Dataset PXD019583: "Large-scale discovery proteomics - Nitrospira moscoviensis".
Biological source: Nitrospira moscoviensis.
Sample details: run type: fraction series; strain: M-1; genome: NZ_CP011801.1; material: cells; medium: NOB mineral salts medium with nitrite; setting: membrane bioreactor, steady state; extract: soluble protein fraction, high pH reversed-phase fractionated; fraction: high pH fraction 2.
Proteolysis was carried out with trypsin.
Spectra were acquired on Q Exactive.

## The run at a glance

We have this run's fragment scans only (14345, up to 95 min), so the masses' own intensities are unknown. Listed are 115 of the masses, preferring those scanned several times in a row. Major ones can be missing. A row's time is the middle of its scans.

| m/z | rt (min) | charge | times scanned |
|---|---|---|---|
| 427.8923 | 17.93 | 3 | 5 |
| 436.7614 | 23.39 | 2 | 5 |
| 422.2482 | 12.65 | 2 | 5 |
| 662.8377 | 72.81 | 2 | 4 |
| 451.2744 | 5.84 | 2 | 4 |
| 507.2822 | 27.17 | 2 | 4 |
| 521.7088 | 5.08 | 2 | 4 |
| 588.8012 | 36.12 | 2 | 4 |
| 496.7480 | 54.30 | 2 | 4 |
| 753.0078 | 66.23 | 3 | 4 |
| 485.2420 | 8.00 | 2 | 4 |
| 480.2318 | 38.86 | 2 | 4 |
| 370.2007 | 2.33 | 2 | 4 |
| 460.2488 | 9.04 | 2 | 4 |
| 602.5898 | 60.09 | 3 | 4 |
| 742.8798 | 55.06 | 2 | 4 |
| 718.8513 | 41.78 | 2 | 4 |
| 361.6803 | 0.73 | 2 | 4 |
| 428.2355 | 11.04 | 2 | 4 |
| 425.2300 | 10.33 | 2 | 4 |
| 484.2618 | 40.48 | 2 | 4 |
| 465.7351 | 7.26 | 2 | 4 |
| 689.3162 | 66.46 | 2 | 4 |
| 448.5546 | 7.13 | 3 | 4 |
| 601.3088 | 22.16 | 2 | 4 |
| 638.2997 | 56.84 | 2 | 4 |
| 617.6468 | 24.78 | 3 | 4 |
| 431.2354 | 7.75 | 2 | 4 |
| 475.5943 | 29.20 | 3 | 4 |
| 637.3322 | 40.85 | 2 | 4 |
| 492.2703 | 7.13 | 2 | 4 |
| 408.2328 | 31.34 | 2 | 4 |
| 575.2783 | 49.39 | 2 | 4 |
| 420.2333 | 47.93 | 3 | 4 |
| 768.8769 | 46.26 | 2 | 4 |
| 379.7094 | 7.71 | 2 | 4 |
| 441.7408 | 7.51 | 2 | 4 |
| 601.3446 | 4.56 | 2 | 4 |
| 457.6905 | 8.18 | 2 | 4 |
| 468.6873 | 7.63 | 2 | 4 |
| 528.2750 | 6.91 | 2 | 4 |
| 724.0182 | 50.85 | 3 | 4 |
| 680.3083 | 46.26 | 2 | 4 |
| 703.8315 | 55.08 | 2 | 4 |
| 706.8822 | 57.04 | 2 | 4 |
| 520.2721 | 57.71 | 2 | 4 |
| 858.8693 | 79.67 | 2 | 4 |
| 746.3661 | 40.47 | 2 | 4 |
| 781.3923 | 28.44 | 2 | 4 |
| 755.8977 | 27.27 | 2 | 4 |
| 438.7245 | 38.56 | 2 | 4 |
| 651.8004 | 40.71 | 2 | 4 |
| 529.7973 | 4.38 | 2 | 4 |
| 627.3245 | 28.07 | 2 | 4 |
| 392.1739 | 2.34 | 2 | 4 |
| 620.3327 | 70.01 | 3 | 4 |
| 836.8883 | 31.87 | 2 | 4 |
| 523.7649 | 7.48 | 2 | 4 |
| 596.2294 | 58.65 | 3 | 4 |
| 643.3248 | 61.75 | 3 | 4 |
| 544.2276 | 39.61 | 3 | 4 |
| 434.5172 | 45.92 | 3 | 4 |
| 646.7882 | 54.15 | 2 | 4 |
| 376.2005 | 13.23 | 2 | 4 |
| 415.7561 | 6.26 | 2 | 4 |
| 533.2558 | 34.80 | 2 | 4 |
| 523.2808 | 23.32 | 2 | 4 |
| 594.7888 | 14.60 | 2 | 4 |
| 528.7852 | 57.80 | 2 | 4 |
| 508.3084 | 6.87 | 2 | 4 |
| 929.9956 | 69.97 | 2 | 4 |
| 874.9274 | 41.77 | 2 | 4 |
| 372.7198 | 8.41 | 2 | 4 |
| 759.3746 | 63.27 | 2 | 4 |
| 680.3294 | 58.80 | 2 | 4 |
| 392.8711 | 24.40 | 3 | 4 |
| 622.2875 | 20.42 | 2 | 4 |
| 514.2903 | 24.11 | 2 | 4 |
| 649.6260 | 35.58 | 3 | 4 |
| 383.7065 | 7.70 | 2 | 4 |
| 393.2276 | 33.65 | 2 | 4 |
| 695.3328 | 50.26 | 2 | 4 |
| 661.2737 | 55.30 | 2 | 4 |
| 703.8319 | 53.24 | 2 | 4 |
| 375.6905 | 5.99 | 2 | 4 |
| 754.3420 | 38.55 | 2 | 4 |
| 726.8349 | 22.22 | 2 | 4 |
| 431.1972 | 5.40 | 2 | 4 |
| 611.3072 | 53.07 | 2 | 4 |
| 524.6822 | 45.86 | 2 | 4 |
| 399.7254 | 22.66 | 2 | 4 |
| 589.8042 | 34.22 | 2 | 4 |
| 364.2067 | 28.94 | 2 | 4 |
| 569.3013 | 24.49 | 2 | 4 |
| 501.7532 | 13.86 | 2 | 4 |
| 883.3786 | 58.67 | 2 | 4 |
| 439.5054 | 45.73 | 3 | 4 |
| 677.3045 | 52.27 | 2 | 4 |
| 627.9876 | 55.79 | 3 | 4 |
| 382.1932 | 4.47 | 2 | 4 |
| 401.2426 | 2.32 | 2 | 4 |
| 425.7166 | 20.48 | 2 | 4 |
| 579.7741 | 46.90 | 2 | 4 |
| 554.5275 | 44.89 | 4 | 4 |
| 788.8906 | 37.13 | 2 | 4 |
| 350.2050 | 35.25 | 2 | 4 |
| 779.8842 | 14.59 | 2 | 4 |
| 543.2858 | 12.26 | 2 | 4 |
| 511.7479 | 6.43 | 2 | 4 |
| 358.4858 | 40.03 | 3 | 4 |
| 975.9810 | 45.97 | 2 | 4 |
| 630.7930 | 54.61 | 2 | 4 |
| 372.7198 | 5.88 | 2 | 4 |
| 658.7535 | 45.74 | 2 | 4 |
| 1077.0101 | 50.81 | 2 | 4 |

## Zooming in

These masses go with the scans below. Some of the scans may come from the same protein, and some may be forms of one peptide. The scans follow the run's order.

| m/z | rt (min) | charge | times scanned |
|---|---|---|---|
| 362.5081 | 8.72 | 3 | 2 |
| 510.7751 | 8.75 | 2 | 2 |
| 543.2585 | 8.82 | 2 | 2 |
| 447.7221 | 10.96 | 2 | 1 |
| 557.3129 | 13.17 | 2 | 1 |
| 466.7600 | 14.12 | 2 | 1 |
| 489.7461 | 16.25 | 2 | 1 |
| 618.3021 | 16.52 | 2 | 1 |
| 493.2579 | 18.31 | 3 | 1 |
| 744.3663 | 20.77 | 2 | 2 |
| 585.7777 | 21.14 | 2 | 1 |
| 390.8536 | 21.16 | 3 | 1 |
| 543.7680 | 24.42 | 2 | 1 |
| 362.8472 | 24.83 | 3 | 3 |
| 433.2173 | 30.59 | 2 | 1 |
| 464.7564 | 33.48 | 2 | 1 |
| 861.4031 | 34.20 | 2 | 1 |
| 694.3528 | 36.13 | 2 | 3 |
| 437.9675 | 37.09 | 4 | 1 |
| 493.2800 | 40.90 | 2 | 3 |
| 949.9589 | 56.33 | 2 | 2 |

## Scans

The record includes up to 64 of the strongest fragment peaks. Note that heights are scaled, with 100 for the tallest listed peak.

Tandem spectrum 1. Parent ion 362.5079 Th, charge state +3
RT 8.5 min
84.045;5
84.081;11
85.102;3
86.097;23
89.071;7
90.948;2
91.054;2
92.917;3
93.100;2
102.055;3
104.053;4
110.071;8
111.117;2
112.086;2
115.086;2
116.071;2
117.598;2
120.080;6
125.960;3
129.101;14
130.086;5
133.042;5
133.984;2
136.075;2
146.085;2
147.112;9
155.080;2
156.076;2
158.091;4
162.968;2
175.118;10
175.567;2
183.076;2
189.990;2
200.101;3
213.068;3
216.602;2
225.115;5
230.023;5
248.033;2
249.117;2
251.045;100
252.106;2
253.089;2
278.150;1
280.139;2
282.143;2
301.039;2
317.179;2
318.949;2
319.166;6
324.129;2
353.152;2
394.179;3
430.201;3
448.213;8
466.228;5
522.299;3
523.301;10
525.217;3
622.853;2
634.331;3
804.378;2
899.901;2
Assignments: 175.12 -> y1+, 319.17 -> y3+, 448.21 -> y4+, 280.14 -> b3+, 394.18 -> b4+, 525.22 -> b5+, 158.09 -> y1-NH3+, 430.20 -> y4-H2O+, 115.09 -> a2+, 84.05 -> imm E-H2O, 86.10 -> imm L/I, 102.06 -> imm E, 104.05 -> imm M, 110.07 -> imm H, 112.09 -> imm R-NH3
Top hit: AAHNMIEGSR
Chance of being right: 99%
From: Phosphate transport regulator (NITMOv2_0712, A0A0K2G864)

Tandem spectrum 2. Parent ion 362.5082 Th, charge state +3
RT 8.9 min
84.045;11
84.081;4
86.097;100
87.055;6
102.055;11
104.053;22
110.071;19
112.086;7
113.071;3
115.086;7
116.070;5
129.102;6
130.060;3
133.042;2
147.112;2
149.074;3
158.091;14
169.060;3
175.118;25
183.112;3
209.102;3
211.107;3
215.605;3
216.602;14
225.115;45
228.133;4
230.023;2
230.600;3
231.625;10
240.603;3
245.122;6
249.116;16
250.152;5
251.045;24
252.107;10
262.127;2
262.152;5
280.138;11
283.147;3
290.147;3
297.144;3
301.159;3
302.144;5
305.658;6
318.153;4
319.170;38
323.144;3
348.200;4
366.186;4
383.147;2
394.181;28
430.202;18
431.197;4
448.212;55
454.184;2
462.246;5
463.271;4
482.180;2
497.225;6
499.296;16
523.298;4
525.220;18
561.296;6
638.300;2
The same precursor as scan 1 and at about the same time. Shared peaks include that scan's b3+, b4+, b5+, y1+, y3+ and y4+.
Assignments: 175.12 -> y1+, 262.15 -> y2+, 319.17 -> y3+, 448.21 -> y4+, 561.30 -> y5+, 280.14 -> b3+, 394.18 -> b4+, 525.22 -> b5+, 638.30 -> b6+, 158.09 -> y1-NH3+, 245.12 -> y2-NH3+, 301.16 -> y3-H2O+, 302.14 -> y3-NH3+, 430.20 -> y4-H2O+, 215.61 -> y4-H2O++, 262.13 -> b3-H2O+, 115.09 -> a2+, 366.19 -> a4+, 497.23 -> a5+, 209.10 -> internal AH, 252.11 -> internal HN, 323.14 -> internal AHN, 383.15 -> internal HNM, 454.18 -> internal AHNM, 84.05 -> imm E-H2O, 86.10 -> imm L/I, 87.06 -> imm N, 102.06 -> imm E, 104.05 -> imm M, 110.07 -> imm H, 112.09 -> imm R-NH3
Top hit: AAHNMIEGSR
Chance of being right: 99%
From: Phosphate transport regulator (NITMOv2_0712, A0A0K2G864)

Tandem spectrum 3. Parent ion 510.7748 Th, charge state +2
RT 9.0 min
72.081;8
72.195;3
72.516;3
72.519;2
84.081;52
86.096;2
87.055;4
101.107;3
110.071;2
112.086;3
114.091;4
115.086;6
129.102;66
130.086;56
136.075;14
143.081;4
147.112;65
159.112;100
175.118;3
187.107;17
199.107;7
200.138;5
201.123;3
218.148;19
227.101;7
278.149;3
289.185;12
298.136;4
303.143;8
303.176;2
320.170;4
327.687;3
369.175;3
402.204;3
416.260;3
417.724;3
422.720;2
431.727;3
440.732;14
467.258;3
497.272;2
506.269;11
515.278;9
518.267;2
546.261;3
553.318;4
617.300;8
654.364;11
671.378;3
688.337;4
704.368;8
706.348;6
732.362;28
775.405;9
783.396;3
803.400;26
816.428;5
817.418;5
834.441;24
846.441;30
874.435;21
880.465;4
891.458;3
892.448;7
Assignments: 147.11 -> y1+, 218.15 -> y2+, 289.19 -> y3+, 515.28 -> y5+, 671.38 -> y6+, 834.44 -> y7+, 417.72 -> y7++, 467.26 -> y8++, 187.11 -> b2+, 506.27 -> b4+, 732.36 -> b6+, 803.40 -> b7+, 402.20 -> b7++, 874.44 -> b8+, 129.10 -> y1-H2O+, 130.09 -> y1-NH3+, 200.14 -> y2-H2O+, 201.12 -> y2-NH3+, 497.27 -> y5-H2O+, 816.43 -> y7-H2O+, 817.42 -> y7-NH3+, 159.11 -> a2+, 704.37 -> a6+, 775.41 -> a7+, 846.44 -> a8+, 199.11 -> internal PE-CO, 227.10 -> internal PE, 298.14 -> internal PEA, 320.17 -> internal YR, 546.26 -> internal YRPE, 72.08 -> imm V, 84.08 -> imm K-NH3, 101.11 -> imm K, 112.09 -> imm R-NH3, 136.08 -> imm Y
Top hit: SVYRPEAAK
Chance of being right: 99%
From: Dienelactone hydrolase-like enzyme (NITMOv2_1414, A0A0K2GA41)
Likely interfering peptide: AAPETHLQR (2+, m/z 511.77): 143.08 -> b2+, 175.12 -> y1+, 303.18 -> y2+, 369.18 -> b4+, 416.26 -> y3+, 553.32 -> y4+, 654.36 -> y5+

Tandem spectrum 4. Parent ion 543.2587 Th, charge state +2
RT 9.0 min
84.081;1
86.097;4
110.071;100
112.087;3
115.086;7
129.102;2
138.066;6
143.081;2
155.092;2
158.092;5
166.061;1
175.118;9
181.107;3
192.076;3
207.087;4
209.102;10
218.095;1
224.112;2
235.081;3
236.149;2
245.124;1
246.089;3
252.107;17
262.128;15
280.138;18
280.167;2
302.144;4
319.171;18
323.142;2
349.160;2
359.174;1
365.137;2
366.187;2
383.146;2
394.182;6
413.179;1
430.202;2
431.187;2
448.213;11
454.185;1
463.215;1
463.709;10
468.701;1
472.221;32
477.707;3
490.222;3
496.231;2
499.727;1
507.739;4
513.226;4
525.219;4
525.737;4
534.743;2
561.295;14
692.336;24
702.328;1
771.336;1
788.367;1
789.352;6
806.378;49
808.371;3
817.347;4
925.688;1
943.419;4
Same neutral mass as scan 2, at another charge and at about the same time. The peaks in common include scan 2's b3+, b4+, b5+, y1+, y3+, y4+ and y5+.
Assignments: 175.12 -> y1+, 319.17 -> y3+, 448.21 -> y4+, 561.30 -> y5+, 692.34 -> y6+, 806.38 -> y7+, 472.22 -> y8++, 507.74 -> y9++, 143.08 -> b2+, 280.14 -> b3+, 394.18 -> b4+, 525.22 -> b5+, 158.09 -> y1-NH3+, 245.12 -> y2-NH3+, 302.14 -> y3-NH3+, 430.20 -> y4-H2O+, 431.19 -> y4-NH3+, 788.37 -> y7-H2O+, 789.35 -> y7-NH3+, 463.22 -> y8-H2O++, 463.71 -> y8-NH3++, 262.13 -> b3-H2O+, 115.09 -> a2+, 366.19 -> a4+, 534.74 -> precursor-NH3++, 181.11 -> internal AH-CO, 209.10 -> internal AH, 218.10 -> internal NM-CO, 224.11 -> internal HN-CO, 246.09 -> internal NM, 252.11 -> internal HN, 323.14 -> internal AHN, 359.17 -> internal NMI, 383.15 -> internal HNM, 454.19 -> internal AHNM, 496.23 -> internal HNMI, 86.10 -> imm L/I, 110.07 -> imm H, 112.09 -> imm R-NH3
Top hit: AAHNMIEGSR
Chance of being right: 99%
From: Phosphate transport regulator (NITMOv2_0712, A0A0K2G864)

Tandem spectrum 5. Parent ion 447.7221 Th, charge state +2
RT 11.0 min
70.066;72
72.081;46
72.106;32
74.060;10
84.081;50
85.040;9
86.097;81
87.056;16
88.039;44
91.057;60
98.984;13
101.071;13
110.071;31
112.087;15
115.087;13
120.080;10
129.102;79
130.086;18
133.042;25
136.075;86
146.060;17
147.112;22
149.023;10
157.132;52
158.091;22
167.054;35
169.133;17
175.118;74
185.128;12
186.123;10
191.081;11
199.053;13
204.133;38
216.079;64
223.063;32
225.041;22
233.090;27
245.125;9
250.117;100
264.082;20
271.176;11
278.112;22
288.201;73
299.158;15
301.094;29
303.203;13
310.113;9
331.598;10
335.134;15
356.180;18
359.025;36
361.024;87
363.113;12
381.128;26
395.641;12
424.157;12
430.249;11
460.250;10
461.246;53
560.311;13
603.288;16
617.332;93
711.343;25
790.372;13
Assignments: 175.12 -> y1+, 461.25 -> y4+, 560.31 -> y5+, 617.33 -> y6+, 278.11 -> b2+, 335.13 -> b3+, 158.09 -> y1-NH3+, 245.13 -> y2-NH3+, 87.06 -> a1+, 250.12 -> a2+, 72.08 -> imm V, 101.07 -> imm Q, 112.09 -> imm R-NH3, 136.08 -> imm Y
Top hit: NYGVAQSR
Chance of being right: 99%
From: Type 2 DNA topoisomerase 6 subunit B (top6B, A0A0K2GCK6)

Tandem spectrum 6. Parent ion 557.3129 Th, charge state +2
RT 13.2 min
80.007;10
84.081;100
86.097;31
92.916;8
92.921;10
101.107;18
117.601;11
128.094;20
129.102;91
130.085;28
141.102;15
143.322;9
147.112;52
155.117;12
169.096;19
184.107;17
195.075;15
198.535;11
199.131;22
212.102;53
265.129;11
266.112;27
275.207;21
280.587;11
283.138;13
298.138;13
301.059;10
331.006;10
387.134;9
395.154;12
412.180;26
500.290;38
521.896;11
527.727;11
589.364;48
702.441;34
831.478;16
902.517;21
Assignments: 147.11 -> y1+, 275.21 -> y2+, 589.36 -> y6+, 702.44 -> y7+, 831.48 -> y8+, 902.52 -> y9+, 500.29 -> y10++, 212.10 -> b2+, 283.14 -> b3+, 412.18 -> b4+, 129.10 -> y1-H2O+, 130.09 -> y1-NH3+, 195.08 -> b2-NH3+, 265.13 -> b3-H2O+, 266.11 -> b3-NH3+, 395.15 -> b4-NH3+, 184.11 -> a2+, 141.10 -> internal PA-CO, 169.10 -> internal PA, 298.14 -> internal PAE, 84.08 -> imm K-NH3, 86.10 -> imm L/I, 101.11 -> imm K
Top hit: NPAEIGSAVKK
Chance of being right: 99%
From: Succinate--CoA ligase [ADP-forming] subunit alpha (sucD, A0A0K2G850)

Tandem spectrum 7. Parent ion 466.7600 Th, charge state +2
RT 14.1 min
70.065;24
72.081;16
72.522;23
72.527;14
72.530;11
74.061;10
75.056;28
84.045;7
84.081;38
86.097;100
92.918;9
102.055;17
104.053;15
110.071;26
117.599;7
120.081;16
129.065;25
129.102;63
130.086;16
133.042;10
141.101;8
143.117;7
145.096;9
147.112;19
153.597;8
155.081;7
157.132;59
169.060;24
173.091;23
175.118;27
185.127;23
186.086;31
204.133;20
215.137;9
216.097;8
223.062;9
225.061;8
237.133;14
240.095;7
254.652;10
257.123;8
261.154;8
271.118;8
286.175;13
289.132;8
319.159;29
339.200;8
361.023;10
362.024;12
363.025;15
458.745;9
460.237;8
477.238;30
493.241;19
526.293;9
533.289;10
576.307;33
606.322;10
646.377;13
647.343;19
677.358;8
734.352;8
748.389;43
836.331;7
Assignments: 175.12 -> y1+, 477.24 -> y4+, 576.31 -> y5+, 647.34 -> y6+, 748.39 -> y7+, 185.13 -> b2+, 286.18 -> b3+, 339.20 -> b4-H2O+, 157.13 -> a2+, 72.08 -> imm V, 74.06 -> imm T, 86.10 -> imm L/I
Top hit: ALTAVSNTR
Chance of being right: 99%
From: Aminopeptidase (NITMOv2_0271, A0A0K2G701)
Likely interfering peptide: GQAAITNMK (2+, m/z 467.24): 147.11 -> y1+, 186.09 -> b2+, 257.12 -> b3+, 493.24 -> y4+, 606.32 -> y5+, 677.36 -> y6+

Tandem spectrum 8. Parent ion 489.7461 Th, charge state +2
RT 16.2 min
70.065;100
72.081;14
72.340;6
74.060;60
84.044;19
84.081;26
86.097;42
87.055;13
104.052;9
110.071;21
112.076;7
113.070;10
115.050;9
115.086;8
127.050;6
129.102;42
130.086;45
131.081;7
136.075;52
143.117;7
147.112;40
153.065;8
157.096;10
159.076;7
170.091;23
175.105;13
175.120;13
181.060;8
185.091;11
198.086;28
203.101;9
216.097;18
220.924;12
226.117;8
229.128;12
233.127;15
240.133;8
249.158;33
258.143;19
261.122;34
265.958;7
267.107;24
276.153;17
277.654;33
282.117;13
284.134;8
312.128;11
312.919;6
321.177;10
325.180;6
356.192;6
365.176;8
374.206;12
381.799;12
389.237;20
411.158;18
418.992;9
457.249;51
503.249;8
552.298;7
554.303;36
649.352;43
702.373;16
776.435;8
Assignments: 147.11 -> y1+, 276.15 -> y2+, 389.24 -> y3+, 552.30 -> y4+, 649.35 -> y5+, 325.18 -> y5++, 115.05 -> b2+, 216.10 -> b3+, 129.10 -> y1-H2O+, 130.09 -> y1-NH3+, 258.14 -> y2-H2O+, 198.09 -> b3-H2O+, 312.13 -> b4-H2O+, 87.06 -> a2+, 374.21 -> internal PYI, 503.25 -> internal PYIE, 70.07 -> imm P, 74.06 -> imm T, 84.04 -> imm E-H2O, 84.08 -> imm K-NH3, 86.10 -> imm L/I, 136.08 -> imm Y
Top hit: GGTNPYIEK
Chance of being right: 99%
From: 2Fe-2S ferredoxin (fdxB, A0A0K2GI98)

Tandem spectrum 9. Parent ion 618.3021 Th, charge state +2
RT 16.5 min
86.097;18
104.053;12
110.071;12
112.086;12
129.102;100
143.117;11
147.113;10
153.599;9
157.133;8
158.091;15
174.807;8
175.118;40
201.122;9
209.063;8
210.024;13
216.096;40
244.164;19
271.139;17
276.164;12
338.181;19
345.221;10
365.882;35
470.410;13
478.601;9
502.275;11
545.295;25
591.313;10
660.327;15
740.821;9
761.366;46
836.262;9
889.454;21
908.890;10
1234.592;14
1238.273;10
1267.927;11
Assignments: 175.12 -> y1+, 345.22 -> y3+, 545.30 -> y5+, 660.33 -> y6+, 761.37 -> y7+, 889.45 -> y8+, 216.10 -> b3+, 158.09 -> y1-NH3+, 86.10 -> imm L/I, 104.05 -> imm M, 112.09 -> imm R-NH3
Top hit: TGGMKTDEALGR
Chance of being right: 99%
From: Type 2 DNA topoisomerase 6 subunit B (top6B, A0A0K2GCK6)

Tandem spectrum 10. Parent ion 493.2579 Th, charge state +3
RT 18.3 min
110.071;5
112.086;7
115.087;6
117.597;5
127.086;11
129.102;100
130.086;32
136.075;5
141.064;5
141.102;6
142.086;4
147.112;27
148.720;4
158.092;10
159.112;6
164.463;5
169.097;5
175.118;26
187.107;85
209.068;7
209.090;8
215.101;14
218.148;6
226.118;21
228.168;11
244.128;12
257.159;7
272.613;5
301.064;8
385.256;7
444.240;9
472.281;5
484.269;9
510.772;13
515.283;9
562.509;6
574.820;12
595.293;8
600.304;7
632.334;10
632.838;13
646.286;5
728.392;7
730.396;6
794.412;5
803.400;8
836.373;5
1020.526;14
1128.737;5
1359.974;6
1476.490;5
Relative to scan 3, the neutral mass is about 457.22 Da heavier. Recurring here: that scan's y1+, y2+ and y5+.
Assignments: 147.11 -> y1+, 218.15 -> y2+, 515.28 -> y5+, 510.77 -> y9++, 574.82 -> y10++, 632.33 -> y11++, 215.10 -> b2+, 595.29 -> b10++, 129.10 -> y1-H2O+, 130.09 -> y1-NH3+, 187.11 -> a2+, 112.09 -> imm R-NH3, 136.08 -> imm Y, 632.84 -> y11++ 13C
Top hit: DVDKSVYRPEAAK
Chance of being right: 99%
From: Dienelactone hydrolase-like enzyme (NITMOv2_1414, A0A0K2GA41)

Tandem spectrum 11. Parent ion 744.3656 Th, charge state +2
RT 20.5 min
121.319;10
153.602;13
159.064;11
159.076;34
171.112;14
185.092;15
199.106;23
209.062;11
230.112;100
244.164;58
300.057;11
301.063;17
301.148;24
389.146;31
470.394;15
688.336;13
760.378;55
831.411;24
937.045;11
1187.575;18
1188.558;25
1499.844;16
Assignments: 760.38 -> y8+, 831.41 -> y9+, 1187.58 -> y13+, 159.08 -> b2+, 230.11 -> b3+, 301.15 -> b4+, 171.11 -> internal PT-CO, 199.11 -> internal PT
Top hit: SAAAPTSAAPATDAASK
Chance of being right: 90%
From: Type 2 DNA topoisomerase 6 subunit B (top6B, A0A0K2GCK6)

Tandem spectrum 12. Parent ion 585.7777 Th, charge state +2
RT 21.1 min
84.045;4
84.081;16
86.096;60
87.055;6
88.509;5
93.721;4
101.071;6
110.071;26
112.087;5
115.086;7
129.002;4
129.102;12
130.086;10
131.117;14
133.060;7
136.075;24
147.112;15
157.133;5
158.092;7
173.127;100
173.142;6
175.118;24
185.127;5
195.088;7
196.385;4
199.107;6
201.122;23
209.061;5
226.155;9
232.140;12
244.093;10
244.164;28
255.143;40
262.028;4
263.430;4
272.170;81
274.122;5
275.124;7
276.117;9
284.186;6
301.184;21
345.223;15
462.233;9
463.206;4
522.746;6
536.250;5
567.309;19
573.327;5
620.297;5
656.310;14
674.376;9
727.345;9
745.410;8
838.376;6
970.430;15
Assignments: 147.11 -> y1+, 462.23 -> y3+, 656.31 -> y5+, 727.35 -> y6+, 970.43 -> y8+, 201.12 -> b2+, 129.10 -> y1-H2O+, 130.09 -> y1-NH3+, 838.38 -> y7-NH3+, 173.13 -> a2+, 84.05 -> imm E-H2O, 84.08 -> imm K-NH3, 86.10 -> imm L/I, 101.07 -> imm Q, 110.07 -> imm H
Top hit: SIDQAGHWEK
Chance of being right: 99%
From: Sortilin N-terminal domain-containing protein (NITMOv2_0612, A0A0K2G7W5)

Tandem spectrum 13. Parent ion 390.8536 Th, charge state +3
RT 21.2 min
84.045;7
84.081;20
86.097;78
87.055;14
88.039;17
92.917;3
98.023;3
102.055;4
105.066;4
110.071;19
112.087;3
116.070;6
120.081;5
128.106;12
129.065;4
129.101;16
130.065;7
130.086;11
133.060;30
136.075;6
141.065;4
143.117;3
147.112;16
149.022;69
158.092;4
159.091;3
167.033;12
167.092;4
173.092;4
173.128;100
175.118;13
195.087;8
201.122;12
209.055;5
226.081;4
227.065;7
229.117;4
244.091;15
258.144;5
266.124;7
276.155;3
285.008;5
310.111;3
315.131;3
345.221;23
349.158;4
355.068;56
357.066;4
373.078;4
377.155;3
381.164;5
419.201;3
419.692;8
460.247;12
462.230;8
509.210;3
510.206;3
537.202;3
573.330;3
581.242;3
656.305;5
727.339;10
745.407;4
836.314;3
The same neutral mass as scan 12, at another charge and at about the same time. Shared peaks include that scan's b2+, y1+, y3+, y5+ and y6+.
Assignments: 147.11 -> y1+, 276.16 -> y2+, 462.23 -> y3+, 656.31 -> y5+, 727.34 -> y6+, 201.12 -> b2+, 129.10 -> y1-H2O+, 130.09 -> y1-NH3+, 258.14 -> y2-H2O+, 130.07 -> y2-NH3++, 419.20 -> y7-H2O++, 419.69 -> y7-NH3++, 173.13 -> a2+, 266.12 -> internal AGH, 381.16 -> internal GHW, 510.21 -> internal GHWE, 84.05 -> imm E-H2O, 84.08 -> imm K-NH3, 86.10 -> imm L/I, 88.04 -> imm D, 102.06 -> imm E, 110.07 -> imm H, 159.09 -> imm W
Top hit: SIDQAGHWEK
Chance of being right: 99%
From: Sortilin N-terminal domain-containing protein (NITMOv2_0612, A0A0K2G7W5)

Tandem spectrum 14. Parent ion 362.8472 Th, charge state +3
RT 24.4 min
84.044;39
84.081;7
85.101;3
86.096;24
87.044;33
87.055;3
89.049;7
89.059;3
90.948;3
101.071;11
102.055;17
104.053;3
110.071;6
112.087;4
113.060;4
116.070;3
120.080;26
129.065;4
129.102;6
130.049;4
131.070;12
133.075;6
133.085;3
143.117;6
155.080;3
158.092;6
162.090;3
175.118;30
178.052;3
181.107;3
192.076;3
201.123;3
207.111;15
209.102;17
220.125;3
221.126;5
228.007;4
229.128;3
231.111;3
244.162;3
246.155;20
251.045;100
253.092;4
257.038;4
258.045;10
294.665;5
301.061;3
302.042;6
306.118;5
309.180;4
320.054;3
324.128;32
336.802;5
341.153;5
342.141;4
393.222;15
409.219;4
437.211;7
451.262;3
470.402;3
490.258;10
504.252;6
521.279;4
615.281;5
Assignments: 175.12 -> y1+, 246.16 -> y2+, 393.22 -> y3+, 521.28 -> y4+, 209.10 -> b2+, 324.13 -> b3+, 437.21 -> b4+, 158.09 -> y1-NH3+, 229.13 -> y2-NH3+, 504.25 -> y4-NH3+, 306.12 -> b3-H2O+, 181.11 -> a2+, 409.22 -> a4+, 84.04 -> imm E-H2O, 86.10 -> imm L/I, 101.07 -> imm Q, 102.06 -> imm E, 110.07 -> imm H, 112.09 -> imm R-NH3, 120.08 -> imm F
Top hit: AHDIEQFAR
Chance of being right: 99%
From: DUF5615 domain-containing protein (NITMOv2_3591, A0A0K2GGA5)

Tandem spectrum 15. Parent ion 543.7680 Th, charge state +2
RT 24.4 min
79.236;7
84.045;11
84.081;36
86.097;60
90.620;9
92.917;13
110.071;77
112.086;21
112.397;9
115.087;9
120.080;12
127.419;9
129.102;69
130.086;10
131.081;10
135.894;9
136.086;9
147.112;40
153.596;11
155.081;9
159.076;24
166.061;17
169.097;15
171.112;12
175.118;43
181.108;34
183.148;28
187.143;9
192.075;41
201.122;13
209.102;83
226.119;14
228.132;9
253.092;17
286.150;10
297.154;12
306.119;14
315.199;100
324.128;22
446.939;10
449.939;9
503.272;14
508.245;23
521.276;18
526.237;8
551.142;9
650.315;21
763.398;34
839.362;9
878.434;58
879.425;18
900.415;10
Same neutral mass as scan 14, in a different charge state and at about the same time. Recurring here: that scan's b2+, b3+, y1+ and y4+.
Assignments: 175.12 -> y1+, 521.28 -> y4+, 650.32 -> y5+, 763.40 -> y6+, 878.43 -> y7+, 508.25 -> y8++, 209.10 -> b2+, 324.13 -> b3+, 306.12 -> b3-H2O+, 181.11 -> a2+, 253.09 -> internal HD, 84.05 -> imm E-H2O, 86.10 -> imm L/I, 110.07 -> imm H, 112.09 -> imm R-NH3, 120.08 -> imm F
Top hit: AHDIEQFAR
Chance of being right: 99%
From: DUF5615 domain-containing protein (NITMOv2_3591, A0A0K2GGA5)

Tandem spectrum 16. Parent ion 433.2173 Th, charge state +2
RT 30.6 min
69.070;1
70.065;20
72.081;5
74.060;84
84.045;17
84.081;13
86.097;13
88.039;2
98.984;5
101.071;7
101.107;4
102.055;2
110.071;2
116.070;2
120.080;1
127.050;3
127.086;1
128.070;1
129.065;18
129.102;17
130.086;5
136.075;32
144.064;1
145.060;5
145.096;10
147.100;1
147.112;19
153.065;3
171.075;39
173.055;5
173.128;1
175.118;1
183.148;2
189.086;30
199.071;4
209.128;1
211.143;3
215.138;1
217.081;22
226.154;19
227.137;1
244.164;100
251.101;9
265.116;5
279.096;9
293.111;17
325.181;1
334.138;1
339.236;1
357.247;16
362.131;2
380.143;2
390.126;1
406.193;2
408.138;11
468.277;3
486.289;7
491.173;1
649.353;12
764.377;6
Assignments: 147.11 -> y1+, 244.16 -> y2+, 357.25 -> y3+, 486.29 -> y4+, 649.35 -> y5+, 325.18 -> y5++, 764.38 -> y6+, 217.08 -> b2+, 380.14 -> b3+, 129.10 -> y1-H2O+, 130.09 -> y1-NH3+, 226.15 -> y2-H2O+, 227.14 -> y2-NH3+, 339.24 -> y3-H2O+, 468.28 -> y4-H2O+, 199.07 -> b2-H2O+, 362.13 -> b3-H2O+, 491.17 -> b4-H2O+, 74.06 -> a1+, 189.09 -> a2+, 183.15 -> internal LP-CO, 211.14 -> internal LP, 251.10 -> internal DY-CO, 265.12 -> internal YE-CO, 279.10 -> internal DY, 293.11 -> internal YE, 390.13 -> internal DYE-H2O, 406.19 -> internal YEL, 408.14 -> internal DYE, 70.07 -> imm P, 84.05 -> imm E-H2O, 84.08 -> imm K-NH3, 86.10 -> imm L/I, 88.04 -> imm D, 101.11 -> imm K, 102.06 -> imm E, 136.08 -> imm Y
Top hit: TDYELPK
Chance of being right: 99%
From: 2Fe-2S ferredoxin (fdxB, A0A0K2GI98)

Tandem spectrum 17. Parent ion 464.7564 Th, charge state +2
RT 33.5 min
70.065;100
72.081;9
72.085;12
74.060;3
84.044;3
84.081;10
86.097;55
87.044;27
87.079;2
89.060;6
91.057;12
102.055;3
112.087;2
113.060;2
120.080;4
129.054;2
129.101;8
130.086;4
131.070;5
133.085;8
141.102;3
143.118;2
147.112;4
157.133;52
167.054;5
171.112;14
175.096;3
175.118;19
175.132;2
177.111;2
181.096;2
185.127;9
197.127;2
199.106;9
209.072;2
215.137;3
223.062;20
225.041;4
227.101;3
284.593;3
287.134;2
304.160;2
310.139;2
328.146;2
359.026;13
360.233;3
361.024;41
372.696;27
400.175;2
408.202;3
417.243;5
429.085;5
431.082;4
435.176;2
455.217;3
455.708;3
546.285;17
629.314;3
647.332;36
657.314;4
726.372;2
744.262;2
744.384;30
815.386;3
Assignments: 175.12 -> y1+, 304.16 -> y2+, 417.24 -> y3+, 546.29 -> y4+, 647.33 -> y5+, 744.38 -> y6+, 372.70 -> y6++, 185.13 -> b2+, 287.13 -> y2-NH3+, 726.37 -> y6-H2O+, 157.13 -> a2+, 171.11 -> internal PT-CO, 181.10 -> internal PT-H2O, 199.11 -> internal PT, 310.14 -> internal PTE-H2O, 328.15 -> internal PTE, 70.07 -> imm P, 74.06 -> imm T, 84.04 -> imm E-H2O, 86.10 -> imm L/I, 102.06 -> imm E, 112.09 -> imm R-NH3
Top hit: ALPTELER
Chance of being right: 99%
From: Putative P-loop guanosine triphosphatase, CobW-like (NITMOv2_3444, A0A0K2GFW2)

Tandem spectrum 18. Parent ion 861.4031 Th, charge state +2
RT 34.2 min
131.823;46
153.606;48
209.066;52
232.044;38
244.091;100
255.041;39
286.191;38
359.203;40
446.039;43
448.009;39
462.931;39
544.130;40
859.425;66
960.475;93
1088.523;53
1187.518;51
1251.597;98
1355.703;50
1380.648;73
Assignments: 359.20 -> y3+, 859.43 -> y8+, 960.48 -> y9+, 1088.52 -> y10+, 1251.60 -> y11+, 244.09 -> b3+
Top hit: GDAVQYQTSEGQVSPR
Chance of being right: 90%
From: Putative TonB-dependent siderophore receptor (NITMOv2_3447, A0A0K2GG49)

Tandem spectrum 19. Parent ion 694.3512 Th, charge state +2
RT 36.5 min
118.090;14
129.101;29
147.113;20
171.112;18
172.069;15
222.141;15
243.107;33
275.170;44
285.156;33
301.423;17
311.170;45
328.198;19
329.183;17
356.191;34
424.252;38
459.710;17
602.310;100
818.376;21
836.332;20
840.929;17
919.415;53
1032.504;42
Assignments: 147.11 -> y1+, 275.17 -> y3+, 602.31 -> y6+, 818.38 -> y8+, 1032.50 -> y10+, 171.11 -> b2+, 285.16 -> b3+, 356.19 -> b4+, 129.10 -> y1-H2O+, 328.20 -> a4+, 243.11 -> internal GNA
Top hit: LGNALTTDPTEAGK
Chance of being right: 99%
From: Dienelactone hydrolase-like enzyme (NITMOv2_1414, A0A0K2GA41)

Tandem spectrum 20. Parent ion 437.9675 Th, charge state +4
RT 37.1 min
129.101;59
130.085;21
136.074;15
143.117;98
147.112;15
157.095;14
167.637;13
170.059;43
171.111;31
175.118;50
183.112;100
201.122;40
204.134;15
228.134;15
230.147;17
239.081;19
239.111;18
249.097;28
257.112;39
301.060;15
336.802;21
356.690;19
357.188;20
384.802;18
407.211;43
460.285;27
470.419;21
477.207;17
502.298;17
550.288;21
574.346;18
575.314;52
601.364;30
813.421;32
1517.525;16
Assignments: 175.12 -> y1+, 460.29 -> y4+, 575.31 -> y5+, 356.69 -> y6++, 813.42 -> y7+, 407.21 -> y7++, 477.21 -> b4-H2O+, 239.11 -> b4-H2O++, 201.12 -> a2+
Top hit: EVEHVGDGITHDIATR
Chance of being right: 90%
From: Phosphate transport regulator (NITMOv2_0712, A0A0K2G864)

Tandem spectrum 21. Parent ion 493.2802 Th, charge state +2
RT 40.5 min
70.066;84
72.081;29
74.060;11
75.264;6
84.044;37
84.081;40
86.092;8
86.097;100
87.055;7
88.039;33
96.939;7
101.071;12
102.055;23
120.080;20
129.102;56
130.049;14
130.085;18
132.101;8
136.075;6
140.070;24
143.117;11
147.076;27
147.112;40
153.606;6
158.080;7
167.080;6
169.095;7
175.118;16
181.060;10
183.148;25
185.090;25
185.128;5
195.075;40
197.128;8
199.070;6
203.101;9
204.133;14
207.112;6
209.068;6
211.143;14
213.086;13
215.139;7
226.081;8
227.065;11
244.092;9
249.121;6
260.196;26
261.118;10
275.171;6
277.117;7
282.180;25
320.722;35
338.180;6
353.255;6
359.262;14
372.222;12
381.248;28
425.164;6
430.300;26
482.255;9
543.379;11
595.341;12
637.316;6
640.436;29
Assignments: 147.11 -> y1+, 260.20 -> y2+, 359.26 -> y3+, 430.30 -> y4+, 543.38 -> y5+, 640.44 -> y6+, 320.72 -> y6++, 129.10 -> y1-H2O+, 130.09 -> y1-NH3+, 213.09 -> b2-H2O+, 425.16 -> b4-H2O+, 102.06 -> a1+, 203.10 -> a2+, 282.18 -> internal PIA, 381.25 -> internal PIAV, 70.07 -> imm P, 72.08 -> imm V, 74.06 -> imm T, 84.04 -> imm E-H2O, 84.08 -> imm K-NH3, 86.10 -> imm L/I, 88.04 -> imm D
Top hit: ETDPIAVIK
Chance of being right: 99%
From: Phosphate transport regulator (NITMOv2_0712, A0A0K2G864)

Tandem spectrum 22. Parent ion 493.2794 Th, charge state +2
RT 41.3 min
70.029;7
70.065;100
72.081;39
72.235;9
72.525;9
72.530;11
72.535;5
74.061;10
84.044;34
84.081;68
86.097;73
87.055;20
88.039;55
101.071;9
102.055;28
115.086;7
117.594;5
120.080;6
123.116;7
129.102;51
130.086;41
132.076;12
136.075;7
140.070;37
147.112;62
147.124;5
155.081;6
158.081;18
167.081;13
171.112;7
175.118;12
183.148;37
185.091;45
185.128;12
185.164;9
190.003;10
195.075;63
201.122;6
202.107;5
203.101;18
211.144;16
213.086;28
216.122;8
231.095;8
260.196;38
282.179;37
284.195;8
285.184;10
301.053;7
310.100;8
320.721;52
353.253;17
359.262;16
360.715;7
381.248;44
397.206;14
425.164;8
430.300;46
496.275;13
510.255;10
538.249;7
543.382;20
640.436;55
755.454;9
Same precursor as scan 21. The peaks in common include scan 21's y1+, y2+, y3+, y4+, y5+, y6+ and y6++.
Assignments: 147.11 -> y1+, 260.20 -> y2+, 359.26 -> y3+, 430.30 -> y4+, 543.38 -> y5+, 640.44 -> y6+, 320.72 -> y6++, 231.10 -> b2+, 129.10 -> y1-H2O+, 130.09 -> y1-NH3+, 213.09 -> b2-H2O+, 425.16 -> b4-H2O+, 538.25 -> b5-H2O+, 102.06 -> a1+, 203.10 -> a2+, 171.11 -> internal AV, 183.15 -> internal PI-CO, 185.13 -> internal IA, 211.14 -> internal PI, 282.18 -> internal PIA, 284.20 -> internal IAV, 381.25 -> internal PIAV, 397.21 -> internal DPIA, 70.07 -> imm P, 72.08 -> imm V, 74.06 -> imm T, 84.04 -> imm E-H2O, 84.08 -> imm K-NH3, 86.10 -> imm L/I, 88.04 -> imm D
Top hit: ETDPIAVIK
Chance of being right: 99%
From: Phosphate transport regulator (NITMOv2_0712, A0A0K2G864)

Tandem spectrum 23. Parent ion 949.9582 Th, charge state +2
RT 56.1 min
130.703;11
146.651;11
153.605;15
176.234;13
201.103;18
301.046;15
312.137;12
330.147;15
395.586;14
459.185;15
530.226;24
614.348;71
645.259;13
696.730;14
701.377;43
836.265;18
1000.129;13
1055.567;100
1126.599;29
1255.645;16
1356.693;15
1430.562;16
Assignments: 614.35 -> y5+, 701.38 -> y6+, 1055.57 -> y10+, 1126.60 -> y11+, 1255.65 -> y12+, 1356.69 -> y13+, 312.14 -> internal PMT-H2O, 330.15 -> internal PMT, 459.19 -> internal PMTE, 530.23 -> internal PMTEA
Top hit: AQDPMTEAPSAVSPEQLK
Chance of being right: 90%
From: Aspartate--tRNA(Asp/Asn) ligase (aspS, A0A0K2GA72)

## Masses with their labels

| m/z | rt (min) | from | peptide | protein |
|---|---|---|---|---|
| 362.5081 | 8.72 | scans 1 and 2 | AAHNMIEGSR | Phosphate transport regulator (A0A0K2G864) |
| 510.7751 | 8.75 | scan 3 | SVYRPEAAK | Dienelactone hydrolase-like enzyme (A0A0K2GA41) |
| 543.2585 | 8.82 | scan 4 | AAHNMIEGSR | Phosphate transport regulator (A0A0K2G864) |
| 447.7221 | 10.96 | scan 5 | NYGVAQSR | top6B |
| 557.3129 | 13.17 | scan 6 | NPAEIGSAVKK | sucD |
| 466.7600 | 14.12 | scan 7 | ALTAVSNTR | Aminopeptidase (A0A0K2G701) |
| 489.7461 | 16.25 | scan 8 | GGTNPYIEK | fdxB |
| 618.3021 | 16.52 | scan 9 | TGGMKTDEALGR | top6B |
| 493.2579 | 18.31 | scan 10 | DVDKSVYRPEAAK | Dienelactone hydrolase-like enzyme (A0A0K2GA41) |
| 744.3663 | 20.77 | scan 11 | SAAAPTSAAPATDAASK | top6B |
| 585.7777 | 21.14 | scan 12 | SIDQAGHWEK | Sortilin N-terminal domain-containing protein (A0A0K2G7W5) |
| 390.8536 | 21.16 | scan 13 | SIDQAGHWEK | Sortilin N-terminal domain-containing protein (A0A0K2G7W5) |
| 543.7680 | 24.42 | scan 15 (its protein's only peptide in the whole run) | AHDIEQFAR | DUF5615 domain-containing protein (A0A0K2GGA5) (rests on one peptide) |
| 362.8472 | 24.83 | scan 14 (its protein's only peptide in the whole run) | AHDIEQFAR | DUF5615 domain-containing protein (A0A0K2GGA5) (rests on one peptide) |
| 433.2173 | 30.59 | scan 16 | TDYELPK | fdxB |
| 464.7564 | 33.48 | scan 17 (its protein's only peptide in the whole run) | ALPTELER | Putative P-loop guanosine triphosphatase, CobW-like (A0A0K2GFW2) (rests on one peptide) |
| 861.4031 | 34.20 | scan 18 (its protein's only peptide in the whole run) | GDAVQYQTSEGQVSPR | Putative TonB-dependent siderophore receptor (A0A0K2GG49) (rests on one peptide) |
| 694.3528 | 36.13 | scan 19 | LGNALTTDPTEAGK | Dienelactone hydrolase-like enzyme (A0A0K2GA41) |
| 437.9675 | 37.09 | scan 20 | EVEHVGDGITHDIATR | Phosphate transport regulator (A0A0K2G864) |
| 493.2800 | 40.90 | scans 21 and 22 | ETDPIAVIK | Phosphate transport regulator (A0A0K2G864) |
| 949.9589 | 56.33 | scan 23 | AQDPMTEAPSAVSPEQLK | aspS |

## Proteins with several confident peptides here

- Scans 1, 2, 4, 20, 21 and 22: 3 peptides of Phosphate transport regulator (NITMOv2_0712, A0A0K2G864). These scans cover residues 18-27, 48-63 and 167-175 of its 205 residues.
- Scans 3, 10 and 19: 3 peptides of Dienelactone hydrolase-like enzyme (NITMOv2_1414, A0A0K2GA41). These scans cover residues 72-85 and 208-220 of its 235 residues.
- Scans 5, 9 and 11: 3 peptides of Type 2 DNA topoisomerase 6 subunit B (top6B, A0A0K2GCK6). These scans cover residues 13-29, 465-472 and 578-589 of its 681 residues.
- Scans 8 and 16: 2 peptides of 2Fe-2S ferredoxin (fdxB, A0A0K2GI98). These scans cover residues 2-17 of its 138 residues.